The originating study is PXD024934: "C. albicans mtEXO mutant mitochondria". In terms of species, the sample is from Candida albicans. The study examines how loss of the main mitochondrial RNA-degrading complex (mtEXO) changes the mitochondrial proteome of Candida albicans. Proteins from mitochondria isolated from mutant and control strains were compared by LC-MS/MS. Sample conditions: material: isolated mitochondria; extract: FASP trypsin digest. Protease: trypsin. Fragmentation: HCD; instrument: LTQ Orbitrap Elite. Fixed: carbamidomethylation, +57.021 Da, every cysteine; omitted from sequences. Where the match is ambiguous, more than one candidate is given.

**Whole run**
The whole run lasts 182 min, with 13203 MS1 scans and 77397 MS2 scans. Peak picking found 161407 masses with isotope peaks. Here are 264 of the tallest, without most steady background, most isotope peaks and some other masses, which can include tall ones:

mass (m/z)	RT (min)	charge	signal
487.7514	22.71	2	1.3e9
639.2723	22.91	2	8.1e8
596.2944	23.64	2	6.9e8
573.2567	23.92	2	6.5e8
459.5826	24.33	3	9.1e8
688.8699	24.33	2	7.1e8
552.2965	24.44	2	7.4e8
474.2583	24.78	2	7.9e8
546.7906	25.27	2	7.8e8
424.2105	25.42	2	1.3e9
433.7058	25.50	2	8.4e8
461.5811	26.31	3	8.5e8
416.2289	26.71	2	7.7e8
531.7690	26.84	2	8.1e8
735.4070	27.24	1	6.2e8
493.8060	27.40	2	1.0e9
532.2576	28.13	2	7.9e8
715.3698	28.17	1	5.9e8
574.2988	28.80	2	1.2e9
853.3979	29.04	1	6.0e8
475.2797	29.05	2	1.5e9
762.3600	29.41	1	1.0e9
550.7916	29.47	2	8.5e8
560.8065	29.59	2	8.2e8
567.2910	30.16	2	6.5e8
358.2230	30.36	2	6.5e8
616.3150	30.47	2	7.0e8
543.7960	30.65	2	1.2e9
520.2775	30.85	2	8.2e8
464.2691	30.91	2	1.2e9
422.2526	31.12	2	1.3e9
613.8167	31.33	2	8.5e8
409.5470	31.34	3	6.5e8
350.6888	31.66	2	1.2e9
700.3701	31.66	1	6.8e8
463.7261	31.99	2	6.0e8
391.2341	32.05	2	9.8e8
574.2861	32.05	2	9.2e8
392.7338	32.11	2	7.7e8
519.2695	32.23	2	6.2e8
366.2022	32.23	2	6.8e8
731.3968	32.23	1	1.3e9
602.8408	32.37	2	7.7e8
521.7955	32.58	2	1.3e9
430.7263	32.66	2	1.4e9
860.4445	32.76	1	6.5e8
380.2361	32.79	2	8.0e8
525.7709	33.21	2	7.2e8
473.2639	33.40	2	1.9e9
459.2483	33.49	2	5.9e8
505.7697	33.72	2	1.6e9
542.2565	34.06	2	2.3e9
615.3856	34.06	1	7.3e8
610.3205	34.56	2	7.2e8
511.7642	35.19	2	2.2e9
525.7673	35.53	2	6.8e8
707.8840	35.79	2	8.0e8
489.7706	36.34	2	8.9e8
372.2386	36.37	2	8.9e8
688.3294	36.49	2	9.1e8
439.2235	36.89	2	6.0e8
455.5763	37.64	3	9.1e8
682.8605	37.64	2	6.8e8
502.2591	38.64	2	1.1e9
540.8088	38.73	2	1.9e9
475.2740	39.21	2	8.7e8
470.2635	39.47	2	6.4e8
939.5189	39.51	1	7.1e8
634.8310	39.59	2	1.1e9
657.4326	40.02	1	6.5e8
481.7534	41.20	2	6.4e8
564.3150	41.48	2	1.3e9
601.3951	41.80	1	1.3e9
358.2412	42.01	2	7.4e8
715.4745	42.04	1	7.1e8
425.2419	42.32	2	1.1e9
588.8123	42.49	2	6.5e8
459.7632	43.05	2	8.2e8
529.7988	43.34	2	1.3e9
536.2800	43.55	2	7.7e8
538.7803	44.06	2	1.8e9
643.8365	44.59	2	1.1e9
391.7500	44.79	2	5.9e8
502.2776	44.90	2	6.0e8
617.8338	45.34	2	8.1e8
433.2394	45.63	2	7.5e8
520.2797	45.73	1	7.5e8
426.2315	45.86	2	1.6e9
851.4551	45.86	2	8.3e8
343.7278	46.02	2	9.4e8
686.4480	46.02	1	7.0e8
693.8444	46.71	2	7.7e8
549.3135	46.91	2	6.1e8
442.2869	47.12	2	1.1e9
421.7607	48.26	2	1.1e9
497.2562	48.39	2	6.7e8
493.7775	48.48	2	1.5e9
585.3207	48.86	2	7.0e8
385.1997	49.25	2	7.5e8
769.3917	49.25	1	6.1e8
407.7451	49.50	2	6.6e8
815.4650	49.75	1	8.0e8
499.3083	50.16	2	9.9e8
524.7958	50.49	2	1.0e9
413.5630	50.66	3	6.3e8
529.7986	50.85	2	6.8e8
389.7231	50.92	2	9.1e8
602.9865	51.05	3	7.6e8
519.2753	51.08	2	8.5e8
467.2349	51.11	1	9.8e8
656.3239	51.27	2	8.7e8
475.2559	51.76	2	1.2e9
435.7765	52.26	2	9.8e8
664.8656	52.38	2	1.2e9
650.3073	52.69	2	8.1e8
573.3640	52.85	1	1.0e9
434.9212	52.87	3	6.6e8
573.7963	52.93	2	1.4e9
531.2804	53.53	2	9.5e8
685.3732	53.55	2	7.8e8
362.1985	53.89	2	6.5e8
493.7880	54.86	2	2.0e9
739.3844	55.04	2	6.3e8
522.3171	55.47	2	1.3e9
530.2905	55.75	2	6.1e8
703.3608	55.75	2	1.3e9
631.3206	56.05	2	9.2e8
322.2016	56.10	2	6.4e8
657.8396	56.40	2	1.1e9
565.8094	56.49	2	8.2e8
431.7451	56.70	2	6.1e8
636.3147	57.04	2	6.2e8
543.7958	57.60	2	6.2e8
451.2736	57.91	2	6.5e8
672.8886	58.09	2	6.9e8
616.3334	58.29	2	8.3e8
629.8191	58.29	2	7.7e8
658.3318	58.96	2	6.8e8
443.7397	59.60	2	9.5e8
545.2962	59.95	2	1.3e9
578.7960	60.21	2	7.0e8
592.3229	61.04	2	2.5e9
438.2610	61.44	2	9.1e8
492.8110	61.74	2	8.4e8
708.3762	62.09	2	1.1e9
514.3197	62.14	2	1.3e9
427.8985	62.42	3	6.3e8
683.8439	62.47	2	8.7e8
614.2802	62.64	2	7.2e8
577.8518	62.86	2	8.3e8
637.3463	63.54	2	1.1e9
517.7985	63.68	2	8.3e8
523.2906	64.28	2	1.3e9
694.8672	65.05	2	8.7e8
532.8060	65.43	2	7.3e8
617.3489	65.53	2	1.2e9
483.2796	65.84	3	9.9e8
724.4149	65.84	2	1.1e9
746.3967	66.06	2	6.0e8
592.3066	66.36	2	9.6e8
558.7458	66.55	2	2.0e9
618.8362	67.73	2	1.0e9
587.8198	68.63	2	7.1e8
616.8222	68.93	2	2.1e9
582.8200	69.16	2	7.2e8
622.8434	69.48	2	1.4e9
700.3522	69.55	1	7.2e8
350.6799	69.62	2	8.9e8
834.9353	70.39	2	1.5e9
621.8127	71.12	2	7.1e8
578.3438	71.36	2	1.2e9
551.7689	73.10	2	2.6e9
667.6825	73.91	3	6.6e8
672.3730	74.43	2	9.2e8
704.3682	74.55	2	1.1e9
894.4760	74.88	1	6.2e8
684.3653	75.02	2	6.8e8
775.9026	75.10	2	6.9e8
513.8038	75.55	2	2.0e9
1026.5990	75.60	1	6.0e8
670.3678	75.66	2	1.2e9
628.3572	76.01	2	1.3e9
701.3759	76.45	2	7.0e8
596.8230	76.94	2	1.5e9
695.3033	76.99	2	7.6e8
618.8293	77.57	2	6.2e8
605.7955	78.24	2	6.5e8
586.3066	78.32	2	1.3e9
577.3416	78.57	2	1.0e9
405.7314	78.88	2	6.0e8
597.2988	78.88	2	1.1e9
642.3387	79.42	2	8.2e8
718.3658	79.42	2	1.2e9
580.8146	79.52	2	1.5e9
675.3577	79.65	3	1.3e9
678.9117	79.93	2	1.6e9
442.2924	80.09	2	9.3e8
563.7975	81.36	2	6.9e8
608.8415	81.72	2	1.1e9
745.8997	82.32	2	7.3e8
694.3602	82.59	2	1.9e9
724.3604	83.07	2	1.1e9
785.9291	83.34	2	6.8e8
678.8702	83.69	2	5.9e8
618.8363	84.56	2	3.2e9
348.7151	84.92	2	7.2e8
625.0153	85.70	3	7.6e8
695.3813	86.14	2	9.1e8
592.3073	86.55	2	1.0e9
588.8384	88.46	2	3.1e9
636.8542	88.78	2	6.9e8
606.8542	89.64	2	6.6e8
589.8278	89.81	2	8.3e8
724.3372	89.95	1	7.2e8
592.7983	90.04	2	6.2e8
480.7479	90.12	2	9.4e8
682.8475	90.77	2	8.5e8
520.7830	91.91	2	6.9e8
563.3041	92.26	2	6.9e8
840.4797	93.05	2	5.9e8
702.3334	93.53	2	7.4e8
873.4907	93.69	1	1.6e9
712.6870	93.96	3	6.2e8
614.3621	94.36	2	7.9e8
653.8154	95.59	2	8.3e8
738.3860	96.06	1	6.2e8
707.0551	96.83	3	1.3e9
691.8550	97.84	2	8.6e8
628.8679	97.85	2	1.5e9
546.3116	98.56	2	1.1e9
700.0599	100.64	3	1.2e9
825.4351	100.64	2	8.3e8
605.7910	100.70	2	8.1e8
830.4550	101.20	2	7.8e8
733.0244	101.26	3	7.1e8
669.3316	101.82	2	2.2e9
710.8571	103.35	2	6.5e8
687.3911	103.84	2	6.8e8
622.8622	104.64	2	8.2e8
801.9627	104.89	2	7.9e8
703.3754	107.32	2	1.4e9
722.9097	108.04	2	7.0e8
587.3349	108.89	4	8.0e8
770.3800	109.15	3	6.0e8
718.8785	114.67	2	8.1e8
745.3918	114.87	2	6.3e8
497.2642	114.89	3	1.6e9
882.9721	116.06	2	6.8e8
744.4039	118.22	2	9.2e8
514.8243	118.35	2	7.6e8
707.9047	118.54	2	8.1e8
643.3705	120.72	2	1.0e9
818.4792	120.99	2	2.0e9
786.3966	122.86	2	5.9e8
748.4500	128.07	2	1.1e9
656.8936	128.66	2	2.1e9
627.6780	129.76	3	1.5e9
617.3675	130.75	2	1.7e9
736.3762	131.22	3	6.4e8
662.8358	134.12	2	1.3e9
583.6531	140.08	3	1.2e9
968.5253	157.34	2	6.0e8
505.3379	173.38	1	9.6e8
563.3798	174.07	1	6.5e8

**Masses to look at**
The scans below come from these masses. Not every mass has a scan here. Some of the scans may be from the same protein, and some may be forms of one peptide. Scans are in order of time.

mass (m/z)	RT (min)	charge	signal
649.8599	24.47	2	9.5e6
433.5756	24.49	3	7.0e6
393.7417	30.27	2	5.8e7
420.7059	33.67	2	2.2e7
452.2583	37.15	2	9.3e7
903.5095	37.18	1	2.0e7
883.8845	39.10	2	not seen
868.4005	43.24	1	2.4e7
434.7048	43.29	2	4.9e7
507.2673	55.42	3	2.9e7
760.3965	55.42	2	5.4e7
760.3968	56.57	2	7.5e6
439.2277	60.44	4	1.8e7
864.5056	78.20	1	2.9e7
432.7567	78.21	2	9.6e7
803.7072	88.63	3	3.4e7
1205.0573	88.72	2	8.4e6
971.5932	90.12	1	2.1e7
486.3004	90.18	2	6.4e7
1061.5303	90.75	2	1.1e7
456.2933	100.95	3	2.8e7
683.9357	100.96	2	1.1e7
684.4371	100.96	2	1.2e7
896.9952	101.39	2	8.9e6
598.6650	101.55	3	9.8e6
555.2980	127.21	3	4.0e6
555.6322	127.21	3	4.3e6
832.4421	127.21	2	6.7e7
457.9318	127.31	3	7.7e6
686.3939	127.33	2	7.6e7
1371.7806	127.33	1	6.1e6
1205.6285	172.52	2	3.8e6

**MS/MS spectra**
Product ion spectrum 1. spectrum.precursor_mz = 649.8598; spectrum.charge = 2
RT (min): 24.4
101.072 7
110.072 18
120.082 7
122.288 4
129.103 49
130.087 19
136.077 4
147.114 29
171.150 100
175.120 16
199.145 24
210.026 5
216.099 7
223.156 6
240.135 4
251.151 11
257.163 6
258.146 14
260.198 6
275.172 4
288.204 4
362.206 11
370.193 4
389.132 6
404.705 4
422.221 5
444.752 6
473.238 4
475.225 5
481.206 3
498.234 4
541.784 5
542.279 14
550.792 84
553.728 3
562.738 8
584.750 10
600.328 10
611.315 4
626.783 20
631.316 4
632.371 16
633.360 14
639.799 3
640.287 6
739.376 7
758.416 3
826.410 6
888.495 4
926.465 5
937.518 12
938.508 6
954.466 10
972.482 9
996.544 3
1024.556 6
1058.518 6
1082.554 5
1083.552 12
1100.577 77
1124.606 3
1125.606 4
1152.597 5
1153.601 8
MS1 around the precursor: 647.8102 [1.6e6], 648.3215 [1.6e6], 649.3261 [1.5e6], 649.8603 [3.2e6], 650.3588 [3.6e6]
Peptide: VVPDREIQSQK
How sure: 0.99
Peak labels: 101.072 -> immonium Q, 129.103 -> y1-H2O, 130.087 -> y1-NH3, 147.114 -> y1, 171.150 -> a2, 199.145 -> b2, 216.099 -> int(QS), 257.163 -> y2-H2O, 258.146 -> y2-NH3, 275.172 -> y2, 362.206 -> y3, 444.752 -> y7^2, 473.238 -> y4-NH3, 498.234 -> int(PDRE), 541.784 -> y9-H2O^2, 542.279 -> y9-NH3^2, 550.792 -> y9^2, 600.328 -> y10^2, 611.315 -> int(PDREI), 739.376 -> int(PDREIQ), 888.495 -> y7, 937.518 -> b8, 1024.556 -> b9, 1083.552 -> y9-NH3, 1100.577 -> y9

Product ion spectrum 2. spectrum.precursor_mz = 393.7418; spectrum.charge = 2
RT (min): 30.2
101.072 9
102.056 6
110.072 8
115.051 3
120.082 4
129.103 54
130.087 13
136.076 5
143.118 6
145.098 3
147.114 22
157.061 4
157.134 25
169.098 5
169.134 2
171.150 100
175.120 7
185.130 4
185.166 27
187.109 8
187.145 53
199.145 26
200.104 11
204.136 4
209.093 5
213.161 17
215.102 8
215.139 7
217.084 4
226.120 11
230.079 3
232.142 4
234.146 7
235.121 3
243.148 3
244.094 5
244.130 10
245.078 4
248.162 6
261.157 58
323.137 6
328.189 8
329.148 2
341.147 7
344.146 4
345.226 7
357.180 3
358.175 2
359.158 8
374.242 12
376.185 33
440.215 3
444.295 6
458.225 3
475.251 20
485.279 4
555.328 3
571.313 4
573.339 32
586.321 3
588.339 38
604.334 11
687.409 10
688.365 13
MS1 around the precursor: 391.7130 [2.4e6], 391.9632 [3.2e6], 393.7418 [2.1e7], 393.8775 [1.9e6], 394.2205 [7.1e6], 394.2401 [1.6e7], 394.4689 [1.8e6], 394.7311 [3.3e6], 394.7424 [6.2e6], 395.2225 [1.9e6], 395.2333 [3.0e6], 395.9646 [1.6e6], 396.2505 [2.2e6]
Peptide: VVLVDNK
How sure: 0.99
Peak labels: 129.103 -> y1-H2O, 130.087 -> y1-NH3, 147.114 -> y1, 171.150 -> a2, 185.166 -> int(VL-CO), 187.109 -> int(VD-CO), 199.145 -> b2, 213.161 -> int(VL), 215.102 -> int(VD), 230.079 -> int(DN), 243.148 -> y2-H2O, 244.130 -> y2-NH3, 261.157 -> y2, 328.189 -> int(LVD), 329.148 -> int(VDN), 358.175 -> y3-H2O, 359.158 -> y3-NH3, 376.185 -> y3, 458.225 -> y4-NH3, 475.251 -> y4, 571.313 -> y5-NH3, 588.339 -> y5, 687.409 -> y6

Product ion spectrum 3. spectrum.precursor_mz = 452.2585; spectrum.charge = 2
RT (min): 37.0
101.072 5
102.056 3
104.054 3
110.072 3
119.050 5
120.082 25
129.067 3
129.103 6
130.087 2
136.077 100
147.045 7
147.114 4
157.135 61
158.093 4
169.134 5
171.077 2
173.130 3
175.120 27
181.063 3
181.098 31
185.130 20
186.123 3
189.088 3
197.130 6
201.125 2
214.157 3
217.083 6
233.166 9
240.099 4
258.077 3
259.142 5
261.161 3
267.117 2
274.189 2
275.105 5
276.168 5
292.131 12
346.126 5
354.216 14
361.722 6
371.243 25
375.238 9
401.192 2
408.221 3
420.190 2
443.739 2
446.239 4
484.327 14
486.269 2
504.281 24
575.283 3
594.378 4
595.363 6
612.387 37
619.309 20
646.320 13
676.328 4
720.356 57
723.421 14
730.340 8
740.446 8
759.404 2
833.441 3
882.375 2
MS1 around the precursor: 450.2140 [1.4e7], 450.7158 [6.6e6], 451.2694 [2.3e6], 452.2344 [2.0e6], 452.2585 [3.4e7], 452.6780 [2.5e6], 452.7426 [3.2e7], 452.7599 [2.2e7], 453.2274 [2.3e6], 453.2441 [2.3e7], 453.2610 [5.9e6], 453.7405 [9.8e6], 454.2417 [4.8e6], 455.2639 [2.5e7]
Peptide: YQQLPVR
How sure: 0.99
Peak labels: 101.072 -> immonium Q, 136.077 -> immonium Y, 158.093 -> y1-NH3, 175.120 -> y1, 274.189 -> y2, 275.105 -> b2-NH3, 292.131 -> b2, 354.216 -> y3-NH3, 371.243 -> y3, 420.190 -> b3, 484.327 -> y4, 595.363 -> y5-NH3, 612.387 -> y5, 723.421 -> y6-NH3, 740.446 -> y6

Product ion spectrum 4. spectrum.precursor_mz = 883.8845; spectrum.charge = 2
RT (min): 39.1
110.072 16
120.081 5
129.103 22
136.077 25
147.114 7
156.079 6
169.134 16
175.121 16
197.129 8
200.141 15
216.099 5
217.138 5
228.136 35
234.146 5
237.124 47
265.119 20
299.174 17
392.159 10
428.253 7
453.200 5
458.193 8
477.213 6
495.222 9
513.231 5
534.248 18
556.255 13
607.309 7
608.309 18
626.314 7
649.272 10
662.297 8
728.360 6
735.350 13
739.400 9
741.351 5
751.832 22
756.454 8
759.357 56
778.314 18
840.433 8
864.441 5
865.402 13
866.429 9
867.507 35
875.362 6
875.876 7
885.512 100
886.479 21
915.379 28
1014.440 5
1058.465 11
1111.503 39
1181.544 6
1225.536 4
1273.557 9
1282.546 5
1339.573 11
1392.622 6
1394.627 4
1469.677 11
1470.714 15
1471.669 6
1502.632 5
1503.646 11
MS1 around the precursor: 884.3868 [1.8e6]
Peptide: TYYGGNPVHEDNMNR
How sure: 0.99
Peak labels: 110.072 -> immonium H, 136.077 -> immonium Y, 175.121 -> y1, 237.124 -> a2, 265.119 -> b2, 392.159 -> int(YGGN), 458.193 -> y7^2, 495.222 -> b9^2, 534.248 -> y4, 556.255 -> y9^2, 649.272 -> y5, 751.832 -> y13^2, 778.314 -> y6, 875.362 -> prec-NH3^2, 915.379 -> y7, 1014.440 -> y8, 1111.503 -> y9, 1225.536 -> y10, 1282.546 -> y11, 1339.573 -> y12, 1502.632 -> y13

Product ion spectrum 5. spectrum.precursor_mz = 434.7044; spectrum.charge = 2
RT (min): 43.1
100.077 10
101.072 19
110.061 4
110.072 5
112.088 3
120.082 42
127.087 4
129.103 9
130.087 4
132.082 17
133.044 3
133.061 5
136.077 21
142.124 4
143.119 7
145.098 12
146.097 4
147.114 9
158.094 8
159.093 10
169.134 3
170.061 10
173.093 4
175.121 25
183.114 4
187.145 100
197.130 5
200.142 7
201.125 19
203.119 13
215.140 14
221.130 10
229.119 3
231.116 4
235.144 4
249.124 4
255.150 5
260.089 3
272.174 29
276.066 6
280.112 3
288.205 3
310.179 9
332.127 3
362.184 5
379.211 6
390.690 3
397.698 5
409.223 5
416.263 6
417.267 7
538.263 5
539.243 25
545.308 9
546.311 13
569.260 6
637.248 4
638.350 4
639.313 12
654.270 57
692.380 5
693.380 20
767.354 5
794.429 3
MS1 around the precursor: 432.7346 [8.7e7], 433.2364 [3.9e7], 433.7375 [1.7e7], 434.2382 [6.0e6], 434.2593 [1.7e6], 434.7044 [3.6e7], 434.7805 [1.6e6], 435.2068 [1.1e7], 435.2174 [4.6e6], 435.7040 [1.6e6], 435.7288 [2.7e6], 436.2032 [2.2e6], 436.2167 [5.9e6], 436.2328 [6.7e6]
Peptide: TLDCFGR
How sure: 0.99
Peak labels: 112.088 -> immonium R-NH3, 120.082 -> immonium F, 133.044 -> immonium C(cam), 158.094 -> y1-NH3, 175.121 -> y1, 187.145 -> a2, 197.130 -> b2-H2O, 201.125 -> int(LD-CO), 215.140 -> b2, 229.119 -> int(LD), 276.066 -> int(DC), 362.184 -> y3-NH3, 379.211 -> y3, 539.243 -> y4, 637.248 -> y5-NH3, 654.270 -> y5, 767.354 -> y6

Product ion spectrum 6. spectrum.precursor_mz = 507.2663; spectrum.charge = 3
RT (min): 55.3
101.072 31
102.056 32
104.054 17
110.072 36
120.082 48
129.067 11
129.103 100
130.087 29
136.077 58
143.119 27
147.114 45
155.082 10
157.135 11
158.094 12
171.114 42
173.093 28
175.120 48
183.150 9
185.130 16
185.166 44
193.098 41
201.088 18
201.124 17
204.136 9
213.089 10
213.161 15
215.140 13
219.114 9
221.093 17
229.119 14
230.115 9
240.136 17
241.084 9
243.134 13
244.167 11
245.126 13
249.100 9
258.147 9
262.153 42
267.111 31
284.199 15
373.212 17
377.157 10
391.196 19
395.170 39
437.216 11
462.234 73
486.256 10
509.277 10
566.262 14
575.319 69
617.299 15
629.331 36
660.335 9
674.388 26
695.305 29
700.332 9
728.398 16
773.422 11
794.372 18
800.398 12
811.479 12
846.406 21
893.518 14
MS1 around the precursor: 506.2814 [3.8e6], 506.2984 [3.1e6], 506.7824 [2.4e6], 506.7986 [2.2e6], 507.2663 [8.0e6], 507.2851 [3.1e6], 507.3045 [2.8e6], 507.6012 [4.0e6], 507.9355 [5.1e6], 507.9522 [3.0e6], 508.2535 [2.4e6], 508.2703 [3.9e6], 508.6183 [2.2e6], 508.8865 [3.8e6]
Peptide: KVEEMTQVIAESR
How sure: 0.98
Peak labels: 101.072 -> immonium Q, 102.056 -> immonium E, 104.054 -> immonium M, 158.094 -> y1-NH3, 175.120 -> y1, 245.126 -> y2-NH3, 262.153 -> y2, 284.199 -> int(VIA), 391.196 -> y3, 462.234 -> y4, 486.256 -> b4, 575.319 -> y5, 617.299 -> b5, 674.388 -> y6, 700.332 -> b6-H2O, 846.406 -> b7

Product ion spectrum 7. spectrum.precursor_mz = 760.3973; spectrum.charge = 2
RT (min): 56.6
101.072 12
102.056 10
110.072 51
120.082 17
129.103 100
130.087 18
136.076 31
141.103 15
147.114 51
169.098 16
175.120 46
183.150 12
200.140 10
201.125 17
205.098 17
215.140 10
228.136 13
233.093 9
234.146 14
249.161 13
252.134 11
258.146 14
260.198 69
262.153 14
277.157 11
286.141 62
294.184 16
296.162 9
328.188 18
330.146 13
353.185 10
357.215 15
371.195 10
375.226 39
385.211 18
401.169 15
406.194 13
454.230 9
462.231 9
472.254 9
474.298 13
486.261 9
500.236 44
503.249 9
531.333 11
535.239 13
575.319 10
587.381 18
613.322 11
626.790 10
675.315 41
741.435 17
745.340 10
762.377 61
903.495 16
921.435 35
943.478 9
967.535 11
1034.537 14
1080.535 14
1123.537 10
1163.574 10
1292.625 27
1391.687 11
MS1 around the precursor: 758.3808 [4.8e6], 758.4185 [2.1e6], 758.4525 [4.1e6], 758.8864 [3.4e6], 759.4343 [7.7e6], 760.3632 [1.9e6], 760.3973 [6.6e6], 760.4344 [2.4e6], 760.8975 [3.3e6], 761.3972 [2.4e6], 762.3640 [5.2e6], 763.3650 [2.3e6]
The same neutral mass as scan 6, in a different charge state. The peaks in common include scan 6's b4, y1, y2, y4 and y5.
Peptide: KVEEMTQVIAESR
How sure: 0.90
Peak labels: 101.072 -> immonium Q, 102.056 -> immonium E, 175.120 -> y1, 262.153 -> y2, 357.215 -> b3, 462.231 -> y4, 486.261 -> b4, 575.319 -> y5, 903.495 -> y8, 1034.537 -> y9, 1163.574 -> y10, 1292.625 -> y11, 1391.687 -> y12

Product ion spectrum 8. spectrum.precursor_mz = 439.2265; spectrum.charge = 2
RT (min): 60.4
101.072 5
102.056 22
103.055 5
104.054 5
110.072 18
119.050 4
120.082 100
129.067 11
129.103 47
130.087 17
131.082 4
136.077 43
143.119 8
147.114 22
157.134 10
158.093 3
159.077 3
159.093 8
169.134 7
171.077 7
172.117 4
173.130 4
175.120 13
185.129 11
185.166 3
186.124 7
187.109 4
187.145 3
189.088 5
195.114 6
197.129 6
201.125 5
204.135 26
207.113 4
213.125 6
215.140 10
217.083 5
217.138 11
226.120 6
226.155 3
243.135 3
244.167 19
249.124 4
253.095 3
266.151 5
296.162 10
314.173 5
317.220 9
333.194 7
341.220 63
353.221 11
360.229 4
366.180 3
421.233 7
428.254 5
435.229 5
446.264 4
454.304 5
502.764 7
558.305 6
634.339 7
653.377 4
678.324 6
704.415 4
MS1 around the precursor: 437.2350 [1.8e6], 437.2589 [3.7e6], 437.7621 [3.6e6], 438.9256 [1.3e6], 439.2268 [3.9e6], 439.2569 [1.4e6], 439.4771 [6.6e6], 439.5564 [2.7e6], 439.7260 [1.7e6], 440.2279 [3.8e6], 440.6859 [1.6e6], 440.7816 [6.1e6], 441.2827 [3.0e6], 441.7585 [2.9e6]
Peptide: no reliable match

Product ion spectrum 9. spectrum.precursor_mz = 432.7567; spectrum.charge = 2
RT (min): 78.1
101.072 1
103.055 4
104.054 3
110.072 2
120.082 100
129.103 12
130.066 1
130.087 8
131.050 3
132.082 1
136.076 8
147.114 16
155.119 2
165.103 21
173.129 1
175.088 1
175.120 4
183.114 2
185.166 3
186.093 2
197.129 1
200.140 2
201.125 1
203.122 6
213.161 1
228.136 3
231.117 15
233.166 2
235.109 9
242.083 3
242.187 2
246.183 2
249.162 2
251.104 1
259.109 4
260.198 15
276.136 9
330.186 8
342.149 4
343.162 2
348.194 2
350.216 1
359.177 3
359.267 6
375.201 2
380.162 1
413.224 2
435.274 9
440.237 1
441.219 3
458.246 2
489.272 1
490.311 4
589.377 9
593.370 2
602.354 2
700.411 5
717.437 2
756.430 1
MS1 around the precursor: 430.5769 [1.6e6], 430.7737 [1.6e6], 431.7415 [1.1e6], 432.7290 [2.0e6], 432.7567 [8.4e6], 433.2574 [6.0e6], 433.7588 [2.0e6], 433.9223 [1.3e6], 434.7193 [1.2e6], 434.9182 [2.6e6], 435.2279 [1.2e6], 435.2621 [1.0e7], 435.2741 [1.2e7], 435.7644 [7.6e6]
Peptide: FQVMVLK
How sure: 0.99
Peak labels: 101.072 -> immonium Q, 104.054 -> immonium M, 120.082 -> immonium F, 129.103 -> y1-H2O, 130.087 -> y1-NH3, 147.114 -> y1, 185.166 -> int(VL-CO), 200.140 -> int(QV-CO), 203.122 -> int(VM-CO), 213.161 -> int(VL), 228.136 -> int(QV), 231.117 -> int(VM), 242.187 -> y2-H2O, 259.109 -> b2-NH3, 260.198 -> y2, 276.136 -> b2, 330.186 -> int(VMV), 359.177 -> int(QVM), 359.267 -> y3, 375.201 -> b3, 458.246 -> int(QVMV), 490.311 -> y4, 589.377 -> y5, 700.411 -> y6-NH3, 717.437 -> y6

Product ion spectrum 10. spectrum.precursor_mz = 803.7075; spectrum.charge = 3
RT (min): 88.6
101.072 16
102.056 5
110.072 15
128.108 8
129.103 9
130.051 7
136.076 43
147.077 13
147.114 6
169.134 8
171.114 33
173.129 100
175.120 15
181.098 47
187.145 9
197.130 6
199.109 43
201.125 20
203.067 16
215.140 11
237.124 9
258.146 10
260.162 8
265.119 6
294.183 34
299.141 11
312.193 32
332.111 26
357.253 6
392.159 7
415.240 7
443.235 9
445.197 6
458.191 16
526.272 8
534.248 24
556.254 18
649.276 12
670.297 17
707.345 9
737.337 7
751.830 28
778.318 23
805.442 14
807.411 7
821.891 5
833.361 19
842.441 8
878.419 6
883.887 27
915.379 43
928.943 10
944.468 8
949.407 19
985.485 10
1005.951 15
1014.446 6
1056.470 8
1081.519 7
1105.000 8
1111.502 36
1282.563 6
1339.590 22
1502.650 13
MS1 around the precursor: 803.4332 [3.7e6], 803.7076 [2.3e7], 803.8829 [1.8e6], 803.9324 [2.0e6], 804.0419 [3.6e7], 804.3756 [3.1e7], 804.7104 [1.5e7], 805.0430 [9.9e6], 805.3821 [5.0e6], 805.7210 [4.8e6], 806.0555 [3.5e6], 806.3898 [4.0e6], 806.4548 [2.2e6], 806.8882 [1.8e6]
Compared with scan 4, the neutral mass is about 642.35 Da heavier. Shared peaks include scan 4's y7^2, y8, y9, y9^2, y11, y12, y13 and y13^2.
Peptide: TVPTLMTYYGGNPVHEDNMNR
How sure: 0.99
Peak labels: 102.056 -> immonium E, 110.072 -> immonium H, 136.076 -> immonium Y, 169.134 -> int(VP-CO), 171.114 -> int(PT-CO), 173.129 -> a2, 175.120 -> y1, 181.098 -> int(PT-H2O), 187.145 -> int(TL-CO), 197.130 -> int(VP), 199.109 -> int(PT), 201.125 -> b2, 215.140 -> int(TL), 237.124 -> int(TY-CO), 265.119 -> int(TY), 294.183 -> int(PTL-H2O), 312.193 -> int(PTL), 392.159 -> int(YGGN), 443.235 -> int(PTLM), 458.191 -> y7^2, 534.248 -> y4, 556.254 -> y9^2, 649.276 -> y5, 670.297 -> y12^2, 707.345 -> int(PTLMTY), 751.830 -> y13^2, 778.318 -> y6, 833.361 -> y14^2, 883.887 -> y15^2, 915.379 -> y7, 949.407 -> y16^2, 1005.951 -> y17^2, 1014.446 -> y8, 1056.470 -> y18^2, 1105.000 -> y19^2, 1111.502 -> y9, 1282.563 -> y11, 1339.590 -> y12, 1502.650 -> y13

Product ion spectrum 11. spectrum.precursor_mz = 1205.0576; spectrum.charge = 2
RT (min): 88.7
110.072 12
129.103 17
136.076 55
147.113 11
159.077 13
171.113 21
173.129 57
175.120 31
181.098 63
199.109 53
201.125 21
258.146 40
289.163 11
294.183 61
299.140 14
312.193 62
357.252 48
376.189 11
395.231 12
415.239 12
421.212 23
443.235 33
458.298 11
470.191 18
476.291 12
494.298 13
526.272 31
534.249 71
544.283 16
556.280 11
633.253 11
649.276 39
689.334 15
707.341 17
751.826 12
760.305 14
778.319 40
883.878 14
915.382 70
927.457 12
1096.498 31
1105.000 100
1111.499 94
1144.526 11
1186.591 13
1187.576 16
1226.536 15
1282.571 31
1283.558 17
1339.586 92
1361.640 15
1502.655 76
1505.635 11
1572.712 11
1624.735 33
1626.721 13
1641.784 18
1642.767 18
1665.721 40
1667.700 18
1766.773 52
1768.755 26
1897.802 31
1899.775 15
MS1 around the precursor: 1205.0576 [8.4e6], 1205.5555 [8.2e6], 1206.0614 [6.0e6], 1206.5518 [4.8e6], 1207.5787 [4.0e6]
Same neutral mass as scan 10, at another charge and at about the same time. Shared peaks include scan 10's y7, y9, y11, y12, y13, y13^2, y15^2 and y19^2.
Peptide: TVPTLMTYYGGNPVHEDNMNR
How sure: 0.99
Peak labels: 110.072 -> immonium H, 136.076 -> immonium Y, 171.113 -> int(PT-CO), 173.129 -> a2, 175.120 -> y1, 181.098 -> int(PT-H2O), 199.109 -> int(PT), 201.125 -> b2, 289.163 -> y2, 294.183 -> int(PTL-H2O), 312.193 -> int(PTL), 443.235 -> int(PTLM), 494.298 -> b5-H2O, 534.249 -> y4, 544.283 -> int(PTLMT), 649.276 -> y5, 751.826 -> y13^2, 760.305 -> y6-H2O, 778.319 -> y6, 883.878 -> y15^2, 915.382 -> y7, 1096.498 -> y19-NH3^2, 1105.000 -> y19^2, 1111.499 -> y9, 1282.571 -> y11, 1339.586 -> y12, 1502.655 -> y13, 1665.721 -> y14, 1766.773 -> y15, 1897.802 -> y16

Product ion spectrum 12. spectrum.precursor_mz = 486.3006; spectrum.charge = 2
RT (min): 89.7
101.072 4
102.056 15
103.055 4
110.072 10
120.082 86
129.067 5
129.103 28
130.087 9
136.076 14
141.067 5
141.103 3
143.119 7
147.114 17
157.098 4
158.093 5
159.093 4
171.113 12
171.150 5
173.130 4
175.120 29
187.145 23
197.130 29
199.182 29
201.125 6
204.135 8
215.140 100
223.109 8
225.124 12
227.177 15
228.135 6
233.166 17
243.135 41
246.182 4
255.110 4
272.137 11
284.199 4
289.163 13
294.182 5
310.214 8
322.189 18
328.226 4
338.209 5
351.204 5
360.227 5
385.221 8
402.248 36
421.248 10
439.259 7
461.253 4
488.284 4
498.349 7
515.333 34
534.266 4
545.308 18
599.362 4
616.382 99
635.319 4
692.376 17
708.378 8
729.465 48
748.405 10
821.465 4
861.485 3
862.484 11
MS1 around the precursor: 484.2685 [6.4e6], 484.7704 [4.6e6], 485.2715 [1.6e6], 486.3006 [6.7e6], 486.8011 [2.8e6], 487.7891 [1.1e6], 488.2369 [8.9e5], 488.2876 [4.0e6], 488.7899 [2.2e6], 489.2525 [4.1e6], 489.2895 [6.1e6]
Peptide: ELITLLNR
How sure: 0.99
Peak labels: 102.056 -> a1, 158.093 -> y1-NH3, 175.120 -> y1, 199.182 -> int(LI-CO), 215.140 -> a2, 225.124 -> b2-H2O, 227.177 -> int(LI), 228.135 -> int(LN), 243.135 -> b2, 272.137 -> y2-NH3, 289.163 -> y2, 328.226 -> a3, 338.209 -> b3-H2O, 385.221 -> y3-NH3, 402.248 -> y3, 439.259 -> b4-H2O, 515.333 -> y4, 616.382 -> y5, 729.465 -> y6

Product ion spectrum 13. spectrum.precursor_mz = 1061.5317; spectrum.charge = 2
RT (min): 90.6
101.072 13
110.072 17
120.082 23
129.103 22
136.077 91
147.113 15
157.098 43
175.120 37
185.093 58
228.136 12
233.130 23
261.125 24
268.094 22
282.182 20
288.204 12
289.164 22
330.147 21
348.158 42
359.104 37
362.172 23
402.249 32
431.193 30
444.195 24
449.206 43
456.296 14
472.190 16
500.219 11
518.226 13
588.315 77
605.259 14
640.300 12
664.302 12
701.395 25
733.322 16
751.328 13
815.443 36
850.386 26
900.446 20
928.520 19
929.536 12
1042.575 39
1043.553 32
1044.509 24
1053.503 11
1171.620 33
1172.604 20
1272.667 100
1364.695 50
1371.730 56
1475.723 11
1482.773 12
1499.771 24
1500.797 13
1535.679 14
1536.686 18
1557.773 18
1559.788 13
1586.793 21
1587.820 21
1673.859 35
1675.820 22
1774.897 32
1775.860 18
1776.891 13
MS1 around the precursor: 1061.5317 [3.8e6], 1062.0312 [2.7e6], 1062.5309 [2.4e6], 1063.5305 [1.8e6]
Peptide: SPYTSSQVTENLNIGEINR
How sure: 0.99
Peak labels: 101.072 -> immonium Q, 136.077 -> immonium Y, 157.098 -> a2, 175.120 -> y1, 185.093 -> b2, 228.136 -> int(QV), 233.130 -> int(PY-CO), 261.125 -> int(PY), 289.164 -> y2, 330.147 -> b3-H2O, 348.158 -> b3, 362.172 -> int(PYT), 402.249 -> y3, 431.193 -> b4-H2O, 449.206 -> b4, 518.226 -> b5-H2O, 588.315 -> y5, 605.259 -> b6-H2O, 664.302 -> int(PYTSSQ), 701.395 -> y6, 733.322 -> b7-H2O, 751.328 -> b7, 815.443 -> y7, 850.386 -> b8, 928.520 -> y8, 1042.575 -> y9, 1171.620 -> y10, 1272.667 -> y11, 1371.730 -> y12, 1482.773 -> y13-NH3, 1499.771 -> y13, 1673.859 -> y15, 1774.897 -> y16

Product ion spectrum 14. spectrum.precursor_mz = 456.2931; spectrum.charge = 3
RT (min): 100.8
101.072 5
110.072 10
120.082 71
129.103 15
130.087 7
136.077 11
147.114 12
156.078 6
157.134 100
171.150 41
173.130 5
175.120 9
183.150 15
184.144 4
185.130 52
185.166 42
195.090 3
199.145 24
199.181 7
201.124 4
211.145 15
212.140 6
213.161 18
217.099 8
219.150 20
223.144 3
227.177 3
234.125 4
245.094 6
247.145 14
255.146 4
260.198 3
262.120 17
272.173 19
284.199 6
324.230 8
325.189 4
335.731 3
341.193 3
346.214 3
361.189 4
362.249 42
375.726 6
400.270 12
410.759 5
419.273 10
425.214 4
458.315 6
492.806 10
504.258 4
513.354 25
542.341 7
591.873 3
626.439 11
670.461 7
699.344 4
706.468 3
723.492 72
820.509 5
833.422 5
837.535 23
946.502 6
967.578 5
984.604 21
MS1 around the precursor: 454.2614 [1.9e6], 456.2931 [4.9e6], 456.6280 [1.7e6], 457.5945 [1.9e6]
Peptide: ALVVFNPLLKPR
How sure: 0.99
Peak labels: 120.082 -> immonium F, 157.134 -> a2, 171.150 -> int(VV-CO), 175.120 -> y1, 183.150 -> int(PL-CO), 185.130 -> b2, 185.166 -> int(LV-CO), 199.145 -> int(VV), 199.181 -> int(LL-CO), 211.145 -> int(PL), 213.161 -> int(LV), 219.150 -> int(VF-CO), 227.177 -> int(LL), 234.125 -> int(FN-CO), 247.145 -> int(VF), 255.146 -> y2-NH3, 262.120 -> int(FN), 272.173 -> y2, 284.199 -> b3, 324.230 -> int(PLL), 325.189 -> int(NPL), 346.214 -> int(VVF), 361.189 -> int(VFN), 362.249 -> y6^2, 400.270 -> y3, 410.759 -> y7-NH3^2, 419.273 -> y7^2, 492.806 -> y8^2, 513.354 -> y4, 542.341 -> y9^2, 591.873 -> y10^2, 626.439 -> y5, 706.468 -> y6-NH3, 723.492 -> y6, 820.509 -> y7-NH3, 837.535 -> y7, 967.578 -> y8-NH3, 984.604 -> y8

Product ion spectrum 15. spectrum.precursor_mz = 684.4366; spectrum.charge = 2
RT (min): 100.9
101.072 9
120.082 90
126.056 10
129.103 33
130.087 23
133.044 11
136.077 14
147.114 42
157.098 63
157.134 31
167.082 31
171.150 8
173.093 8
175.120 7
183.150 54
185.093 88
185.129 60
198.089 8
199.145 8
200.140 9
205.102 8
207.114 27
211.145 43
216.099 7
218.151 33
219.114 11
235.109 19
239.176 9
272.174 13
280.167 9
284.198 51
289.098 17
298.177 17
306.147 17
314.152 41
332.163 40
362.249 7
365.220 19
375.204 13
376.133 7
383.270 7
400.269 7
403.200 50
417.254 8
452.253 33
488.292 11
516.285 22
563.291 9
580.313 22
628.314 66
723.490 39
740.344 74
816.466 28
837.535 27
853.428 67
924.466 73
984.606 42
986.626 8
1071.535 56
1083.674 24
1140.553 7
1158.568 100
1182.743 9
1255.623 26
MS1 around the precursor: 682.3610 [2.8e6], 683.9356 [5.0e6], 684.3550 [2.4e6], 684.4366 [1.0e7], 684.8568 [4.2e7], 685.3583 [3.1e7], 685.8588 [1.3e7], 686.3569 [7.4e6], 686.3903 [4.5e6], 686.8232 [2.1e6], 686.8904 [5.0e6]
Peptide: ALVVFNPLLKPR with an M+1 precursor
How sure: 0.99
Peak labels: 120.082 -> immonium F, 157.134 -> a2, 175.120 -> y1, 185.129 -> b2, 272.174 -> y2, 284.198 -> b3, 362.249 -> y6^2, 383.270 -> b4, 400.269 -> y3, 723.490 -> y6, 837.535 -> y7, 984.606 -> y8, 1083.674 -> y9, 1182.743 -> y10

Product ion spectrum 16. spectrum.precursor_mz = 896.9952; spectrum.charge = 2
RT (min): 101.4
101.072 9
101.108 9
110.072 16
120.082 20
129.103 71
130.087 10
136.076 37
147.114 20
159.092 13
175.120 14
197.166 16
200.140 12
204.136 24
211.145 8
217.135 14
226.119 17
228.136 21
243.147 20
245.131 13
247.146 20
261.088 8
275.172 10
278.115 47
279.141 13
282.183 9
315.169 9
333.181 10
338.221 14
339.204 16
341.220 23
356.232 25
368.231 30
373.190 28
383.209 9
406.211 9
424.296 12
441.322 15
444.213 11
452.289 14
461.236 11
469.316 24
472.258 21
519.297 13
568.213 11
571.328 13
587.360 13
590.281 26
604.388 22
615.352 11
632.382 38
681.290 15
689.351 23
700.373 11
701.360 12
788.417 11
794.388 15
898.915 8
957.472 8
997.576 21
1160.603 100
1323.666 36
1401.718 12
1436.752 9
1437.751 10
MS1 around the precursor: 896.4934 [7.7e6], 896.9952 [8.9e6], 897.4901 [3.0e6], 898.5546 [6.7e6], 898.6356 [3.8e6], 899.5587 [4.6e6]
Peptide: KNLLYPFQVVEQEGK with an M+1 precursor
How sure: 0.99
Peak labels: 101.072 -> immonium Q, 101.108 -> a1, 120.082 -> immonium F, 129.103 -> y1-H2O, 130.087 -> y1-NH3, 136.076 -> immonium Y, 147.114 -> y1, 200.140 -> int(NL-CO), 204.136 -> y2, 217.135 -> int(PF-CO), 226.119 -> b2-NH3, 228.136 -> int(NL), 243.147 -> b2, 245.131 -> int(PF), 315.169 -> y3-H2O, 333.181 -> y3, 338.221 -> b3-H2O, 339.204 -> b3-NH3, 341.220 -> int(NLL), 356.232 -> b3, 373.190 -> int(PFQ), 441.322 -> a4, 444.213 -> y4-NH3, 452.289 -> b4-NH3, 461.236 -> y4, 469.316 -> b4, 472.258 -> int(PFQV), 571.328 -> int(PFQVV), 590.281 -> y5, 604.388 -> a5, 615.352 -> b5-NH3, 632.382 -> b5, 689.351 -> y6, 700.373 -> int(PFQVVE), 788.417 -> y7, 1160.603 -> y10, 1323.666 -> y11, 1436.752 -> y12, 1437.751 -> y12 isotope

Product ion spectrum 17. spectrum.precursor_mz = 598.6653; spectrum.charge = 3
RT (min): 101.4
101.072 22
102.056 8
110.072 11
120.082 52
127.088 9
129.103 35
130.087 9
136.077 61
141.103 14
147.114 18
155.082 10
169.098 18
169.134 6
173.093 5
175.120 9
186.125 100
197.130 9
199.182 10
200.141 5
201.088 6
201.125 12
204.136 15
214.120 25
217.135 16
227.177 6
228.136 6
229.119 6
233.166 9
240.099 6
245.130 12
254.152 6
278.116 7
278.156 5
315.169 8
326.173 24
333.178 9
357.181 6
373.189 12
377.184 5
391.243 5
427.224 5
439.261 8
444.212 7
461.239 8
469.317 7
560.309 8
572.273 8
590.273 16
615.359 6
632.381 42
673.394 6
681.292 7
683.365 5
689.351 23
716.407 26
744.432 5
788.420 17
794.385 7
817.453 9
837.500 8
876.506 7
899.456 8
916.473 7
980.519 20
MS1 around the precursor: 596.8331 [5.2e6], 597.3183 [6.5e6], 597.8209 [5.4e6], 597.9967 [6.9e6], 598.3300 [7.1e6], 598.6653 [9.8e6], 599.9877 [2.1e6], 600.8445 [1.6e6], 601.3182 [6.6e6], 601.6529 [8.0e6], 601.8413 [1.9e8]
Peptide: KNLLYPFQVVEQEGK with an M+2 precursor
How sure: 0.99
Peak labels: 101.072 -> immonium Q, 102.056 -> immonium E, 120.082 -> immonium F, 129.103 -> y1-H2O, 130.087 -> y1-NH3, 136.077 -> immonium Y, 147.114 -> y1, 186.125 -> y2-H2O, 204.136 -> y2, 315.169 -> y3-H2O, 333.178 -> y3, 357.181 -> int(VEQ), 373.189 -> int(PFQ), 444.212 -> y4-NH3, 461.239 -> y4, 469.317 -> b4, 572.273 -> y5-H2O, 615.359 -> b5-NH3, 632.381 -> b5, 689.351 -> y6, 788.420 -> y7, 876.506 -> b7, 899.456 -> y8-NH3, 916.473 -> y8

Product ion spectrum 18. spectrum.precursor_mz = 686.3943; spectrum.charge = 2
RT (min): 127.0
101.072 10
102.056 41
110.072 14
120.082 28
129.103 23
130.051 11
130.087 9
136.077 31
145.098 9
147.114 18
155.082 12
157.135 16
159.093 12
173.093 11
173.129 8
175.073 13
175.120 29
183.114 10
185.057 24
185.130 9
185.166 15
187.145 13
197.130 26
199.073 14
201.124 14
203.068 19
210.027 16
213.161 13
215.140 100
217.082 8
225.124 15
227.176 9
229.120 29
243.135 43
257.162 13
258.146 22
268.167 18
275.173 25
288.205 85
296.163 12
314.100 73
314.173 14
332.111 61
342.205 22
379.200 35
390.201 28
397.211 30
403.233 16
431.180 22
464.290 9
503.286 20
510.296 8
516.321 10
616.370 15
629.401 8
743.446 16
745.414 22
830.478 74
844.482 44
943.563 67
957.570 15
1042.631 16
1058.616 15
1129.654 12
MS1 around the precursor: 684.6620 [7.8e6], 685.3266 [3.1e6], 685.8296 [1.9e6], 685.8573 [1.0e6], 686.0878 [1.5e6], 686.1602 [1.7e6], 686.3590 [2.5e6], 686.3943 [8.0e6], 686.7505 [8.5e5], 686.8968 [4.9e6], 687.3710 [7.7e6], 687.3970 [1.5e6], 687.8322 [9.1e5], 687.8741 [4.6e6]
Peptide: ELATIVEIIDQK
How sure: 0.99
Peak labels: 101.072 -> immonium Q, 102.056 -> a1, 129.103 -> y1-H2O, 130.087 -> y1-NH3, 147.114 -> y1, 215.140 -> a2, 225.124 -> b2-H2O, 243.135 -> b2, 257.162 -> y2-H2O, 258.146 -> y2-NH3, 275.173 -> y2, 296.163 -> b3-H2O, 314.173 -> b3, 342.205 -> int(IVE), 390.201 -> y3, 397.211 -> b4-H2O, 503.286 -> y4, 510.296 -> b5-H2O, 616.370 -> y5, 745.414 -> y6, 844.482 -> y7, 957.570 -> y8, 1058.616 -> y9, 1129.654 -> y10
Another precursor seems to contribute: DSEVLSNLIDIR/2 at m/z 687.37, with 175.120 -> y1, 203.068 -> b2, 288.205 -> y2, 332.111 -> b3, 403.233 -> y3, 431.180 -> b4, 516.321 -> y4, 629.401 -> y5, 743.446 -> y6, 830.478 -> y7, 943.563 -> y8, 1042.631 -> y9

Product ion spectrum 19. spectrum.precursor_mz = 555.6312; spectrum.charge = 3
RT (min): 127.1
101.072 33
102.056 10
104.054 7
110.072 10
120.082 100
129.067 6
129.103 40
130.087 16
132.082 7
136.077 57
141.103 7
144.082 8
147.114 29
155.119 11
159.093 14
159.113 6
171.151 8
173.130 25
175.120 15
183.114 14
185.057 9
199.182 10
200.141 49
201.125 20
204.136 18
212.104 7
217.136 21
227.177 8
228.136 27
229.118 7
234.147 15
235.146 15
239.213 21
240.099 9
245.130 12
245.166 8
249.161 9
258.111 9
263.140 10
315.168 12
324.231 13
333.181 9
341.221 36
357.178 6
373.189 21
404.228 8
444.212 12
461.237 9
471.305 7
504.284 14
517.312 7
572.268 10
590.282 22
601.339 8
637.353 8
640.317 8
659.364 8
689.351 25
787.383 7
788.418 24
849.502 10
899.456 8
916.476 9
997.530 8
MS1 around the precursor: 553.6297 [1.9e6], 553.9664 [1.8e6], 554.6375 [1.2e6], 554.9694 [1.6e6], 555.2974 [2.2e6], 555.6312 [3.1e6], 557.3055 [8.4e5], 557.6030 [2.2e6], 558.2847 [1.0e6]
Peptide: NLLYPFQVVEQEGK with an M+1 precursor
How sure: 0.99
Peak labels: 101.072 -> immonium Q, 102.056 -> immonium E, 120.082 -> immonium F, 129.103 -> y1-H2O, 130.087 -> y1-NH3, 136.077 -> immonium Y, 147.114 -> y1, 199.182 -> int(LL-CO), 200.141 -> a2, 201.125 -> int(VE-CO), 204.136 -> y2, 217.136 -> int(PF-CO), 227.177 -> int(LL), 228.136 -> b2, 229.118 -> int(VE), 240.099 -> int(EQ-H2O), 245.130 -> int(PF), 258.111 -> int(EQ), 315.168 -> y3-H2O, 333.181 -> y3, 341.221 -> b3, 357.178 -> int(VEQ), 373.189 -> int(PFQ), 444.212 -> y4-NH3, 461.237 -> y4, 504.284 -> b4, 572.268 -> y5-H2O, 590.282 -> y5, 601.339 -> b5, 689.351 -> y6, 788.418 -> y7, 899.456 -> y8-NH3, 916.476 -> y8

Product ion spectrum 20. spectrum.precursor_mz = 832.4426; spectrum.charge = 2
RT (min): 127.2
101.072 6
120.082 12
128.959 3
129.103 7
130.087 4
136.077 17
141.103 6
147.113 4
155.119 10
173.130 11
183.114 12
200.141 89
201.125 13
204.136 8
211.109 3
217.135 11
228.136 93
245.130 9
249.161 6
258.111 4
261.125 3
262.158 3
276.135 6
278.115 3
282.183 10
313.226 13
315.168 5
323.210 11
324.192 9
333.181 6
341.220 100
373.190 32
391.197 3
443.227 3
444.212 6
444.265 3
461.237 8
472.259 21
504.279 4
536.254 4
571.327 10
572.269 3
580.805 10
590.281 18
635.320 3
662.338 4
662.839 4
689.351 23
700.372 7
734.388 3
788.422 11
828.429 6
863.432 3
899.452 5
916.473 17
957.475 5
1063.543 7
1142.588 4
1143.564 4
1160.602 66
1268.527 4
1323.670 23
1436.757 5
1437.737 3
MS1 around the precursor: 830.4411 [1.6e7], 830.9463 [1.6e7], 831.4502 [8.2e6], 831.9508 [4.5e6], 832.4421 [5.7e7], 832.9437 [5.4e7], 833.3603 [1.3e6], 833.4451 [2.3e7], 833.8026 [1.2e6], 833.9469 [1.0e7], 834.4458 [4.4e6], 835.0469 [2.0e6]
Peptide: NLLYPFQVVEQEGK
How sure: 0.99
Peak labels: 101.072 -> immonium Q, 120.082 -> immonium F, 129.103 -> y1-H2O, 130.087 -> y1-NH3, 136.077 -> immonium Y, 147.113 -> y1, 200.141 -> a2, 204.136 -> y2, 211.109 -> b2-NH3, 217.135 -> int(PF-CO), 228.136 -> b2, 245.130 -> int(PF), 258.111 -> int(EQ), 261.125 -> int(YP), 276.135 -> int(FQ), 313.226 -> a3, 315.168 -> y3-H2O, 323.210 -> b3-H2O, 324.192 -> b3-NH3, 333.181 -> y3, 341.220 -> b3, 373.190 -> int(PFQ), 443.227 -> y4-H2O, 444.212 -> y4-NH3, 461.237 -> y4, 472.259 -> int(PFQV), 504.279 -> b4, 536.254 -> int(YPFQ), 571.327 -> int(PFQVV), 572.269 -> y5-H2O, 580.805 -> y10^2, 590.281 -> y5, 662.338 -> y11^2, 662.839 -> y11^2 isotope, 689.351 -> y6, 700.372 -> int(PFQVVE), 788.422 -> y7, 899.452 -> y8-NH3, 916.473 -> y8, 1063.543 -> y9, 1142.588 -> y10-H2O, 1143.564 -> y10-NH3, 1160.602 -> y10, 1323.670 -> y11, 1436.757 -> y12

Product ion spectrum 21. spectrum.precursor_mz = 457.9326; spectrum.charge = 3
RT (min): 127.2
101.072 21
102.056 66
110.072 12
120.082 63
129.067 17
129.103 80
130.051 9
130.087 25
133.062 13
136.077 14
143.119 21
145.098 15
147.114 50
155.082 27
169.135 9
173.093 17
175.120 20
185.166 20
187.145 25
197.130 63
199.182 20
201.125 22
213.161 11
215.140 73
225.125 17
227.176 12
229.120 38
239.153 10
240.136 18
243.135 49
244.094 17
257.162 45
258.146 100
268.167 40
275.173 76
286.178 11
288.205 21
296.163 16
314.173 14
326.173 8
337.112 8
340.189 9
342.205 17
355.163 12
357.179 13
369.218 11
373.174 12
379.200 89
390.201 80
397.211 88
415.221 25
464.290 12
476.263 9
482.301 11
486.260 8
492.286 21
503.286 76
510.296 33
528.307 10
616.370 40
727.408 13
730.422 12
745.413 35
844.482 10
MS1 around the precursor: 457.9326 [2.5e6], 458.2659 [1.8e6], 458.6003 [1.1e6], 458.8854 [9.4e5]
The same neutral mass as scan 18, at another charge and at about the same time. The peaks in common include that scan's b3, y1, y2, y3, y4, y5, y6 and y7.
Peptide: ELATIVEIIDQK
How sure: 0.99
Peak labels: 101.072 -> immonium Q, 102.056 -> a1, 129.103 -> y1-H2O, 130.087 -> y1-NH3, 145.098 -> int(AT-CO), 147.114 -> y1, 155.082 -> int(AT-H2O), 173.093 -> int(AT), 185.166 -> int(IV-CO), 199.182 -> int(II-CO), 201.125 -> int(VE-CO), 213.161 -> int(IV), 215.140 -> a2, 225.125 -> b2-H2O, 227.176 -> int(II), 229.120 -> int(VE), 243.135 -> b2, 244.094 -> int(DQ), 257.162 -> y2-H2O, 258.146 -> y2-NH3, 275.173 -> y2, 286.178 -> a3, 296.163 -> b3-H2O, 314.173 -> b3, 342.205 -> int(IVE), 357.179 -> int(IDQ), 373.174 -> y3-NH3, 390.201 -> y3, 397.211 -> b4-H2O, 415.221 -> b4, 486.260 -> y4-NH3, 503.286 -> y4, 510.296 -> b5-H2O, 528.307 -> b5, 616.370 -> y5, 727.408 -> y6-H2O, 745.413 -> y6, 844.482 -> y7

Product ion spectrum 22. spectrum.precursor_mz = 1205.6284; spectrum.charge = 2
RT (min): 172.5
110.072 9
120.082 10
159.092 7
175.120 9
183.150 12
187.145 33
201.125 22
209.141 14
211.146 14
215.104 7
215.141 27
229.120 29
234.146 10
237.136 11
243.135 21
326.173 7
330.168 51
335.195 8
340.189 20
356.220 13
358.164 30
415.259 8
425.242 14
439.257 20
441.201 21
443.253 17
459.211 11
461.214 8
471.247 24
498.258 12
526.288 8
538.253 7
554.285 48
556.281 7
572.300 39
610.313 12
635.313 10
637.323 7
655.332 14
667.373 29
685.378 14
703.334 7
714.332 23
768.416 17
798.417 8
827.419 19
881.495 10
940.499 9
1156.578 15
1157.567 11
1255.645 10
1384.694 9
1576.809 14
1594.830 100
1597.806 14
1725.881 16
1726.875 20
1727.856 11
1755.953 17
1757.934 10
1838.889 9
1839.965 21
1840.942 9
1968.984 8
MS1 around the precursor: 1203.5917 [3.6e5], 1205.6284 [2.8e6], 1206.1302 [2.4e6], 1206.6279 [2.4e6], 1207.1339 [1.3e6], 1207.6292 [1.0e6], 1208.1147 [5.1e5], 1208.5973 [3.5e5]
Peptide: TIDLELMPLEVSEILSEYTSK
How sure: 0.99
Peak labels: 183.150 -> int(PL-CO), 187.145 -> a2, 201.125 -> int(LS), 211.146 -> int(PL), 215.141 -> b2, 229.120 -> int(ID), 234.146 -> y2, 243.135 -> int(LE), 330.168 -> b3, 335.195 -> y3, 340.189 -> int(PLE), 356.220 -> int(LEL), 358.164 -> int(DLE), 415.259 -> a4, 425.242 -> b4-H2O, 439.257 -> int(PLEV), 443.253 -> b4, 471.247 -> int(IDLE), 498.258 -> y4, 526.288 -> int(PLEVS), 554.285 -> b5-H2O, 572.300 -> b5, 655.332 -> int(PLEVSE), 667.373 -> b6-H2O, 685.378 -> b6, 714.332 -> y6, 798.417 -> b7-H2O, 827.419 -> y7, 940.499 -> y8, 1156.578 -> y10, 1255.645 -> y11, 1384.694 -> y12, 1576.809 -> y14-H2O, 1594.830 -> y14, 1725.881 -> y15, 1726.875 -> y15 isotope

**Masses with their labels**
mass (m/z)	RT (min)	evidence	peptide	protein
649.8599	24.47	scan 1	VVPDREIQSQK	MRPS9
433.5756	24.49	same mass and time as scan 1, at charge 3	VVPDREIQSQK	MRPS9
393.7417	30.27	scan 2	VVLVDNK	RPL14
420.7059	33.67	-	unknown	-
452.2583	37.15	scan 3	YQQLPVR	MRPS9
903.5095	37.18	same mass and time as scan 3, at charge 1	YQQLPVR	MRPS9
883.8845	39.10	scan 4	TYYGGNPVHEDNMNR	MRPS9
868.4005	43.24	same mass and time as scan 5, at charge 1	TLDCFGR	MRPS9
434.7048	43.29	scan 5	TLDCFGR	MRPS9
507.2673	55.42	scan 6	KVEEMTQVIAESR	RPL36
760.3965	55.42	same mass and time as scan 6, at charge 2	KVEEMTQVIAESR	RPL36
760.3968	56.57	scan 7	KVEEMTQVIAESR	RPL36
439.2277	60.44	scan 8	unknown	-
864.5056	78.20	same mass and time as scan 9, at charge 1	FQVMVLK	RPL14
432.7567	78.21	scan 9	FQVMVLK	RPL14
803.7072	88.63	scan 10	TVPTLMTYYGGNPVHEDNMNR	MRPS9
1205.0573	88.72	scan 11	TVPTLMTYYGGNPVHEDNMNR	MRPS9
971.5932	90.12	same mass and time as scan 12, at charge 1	ELITLLNR	MRPS9
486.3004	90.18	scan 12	ELITLLNR	MRPS9
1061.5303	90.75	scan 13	SPYTSSQVTENLNIGEINR	MRPS9
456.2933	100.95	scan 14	ALVVFNPLLKPR	MRPS9
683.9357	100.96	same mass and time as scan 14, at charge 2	ALVVFNPLLKPR	MRPS9
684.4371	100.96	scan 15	ALVVFNPLLKPR with an M+1 precursor	MRPS9
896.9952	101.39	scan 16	KNLLYPFQVVEQEGK with an M+1 precursor	MRPS9
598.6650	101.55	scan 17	KNLLYPFQVVEQEGK with an M+2 precursor	MRPS9
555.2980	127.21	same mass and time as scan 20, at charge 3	NLLYPFQVVEQEGK	MRPS9
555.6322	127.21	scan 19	NLLYPFQVVEQEGK with an M+1 precursor	MRPS9
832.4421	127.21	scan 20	NLLYPFQVVEQEGK	MRPS9
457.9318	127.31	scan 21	ELATIVEIIDQK	RPL14
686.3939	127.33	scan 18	ELATIVEIIDQK	RPL14
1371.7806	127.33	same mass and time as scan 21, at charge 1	ELATIVEIIDQK	RPL14
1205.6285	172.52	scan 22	TIDLELMPLEVSEILSEYTSK	MRPS9

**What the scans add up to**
- Scans 1, 3, 4, 5, 10, 11, 12, 13, 14, 15, 16, 17, 19, 20 and 22: 11 peptides of Small ribosomal subunit protein uS9m (MRPS9, O94150). These scans cover residues 72-90, 93-113, 121-138, 162-169, 172-192, 205-211, 252-266 and 292-303 of its 336 residues.
- Scans 2, 9, 18 and 21: 3 peptides of Large ribosomal subunit protein eL14 (RPL14, A0A1D8PFL9). These scans cover residues 18-36 and 111-117 of its 131 residues.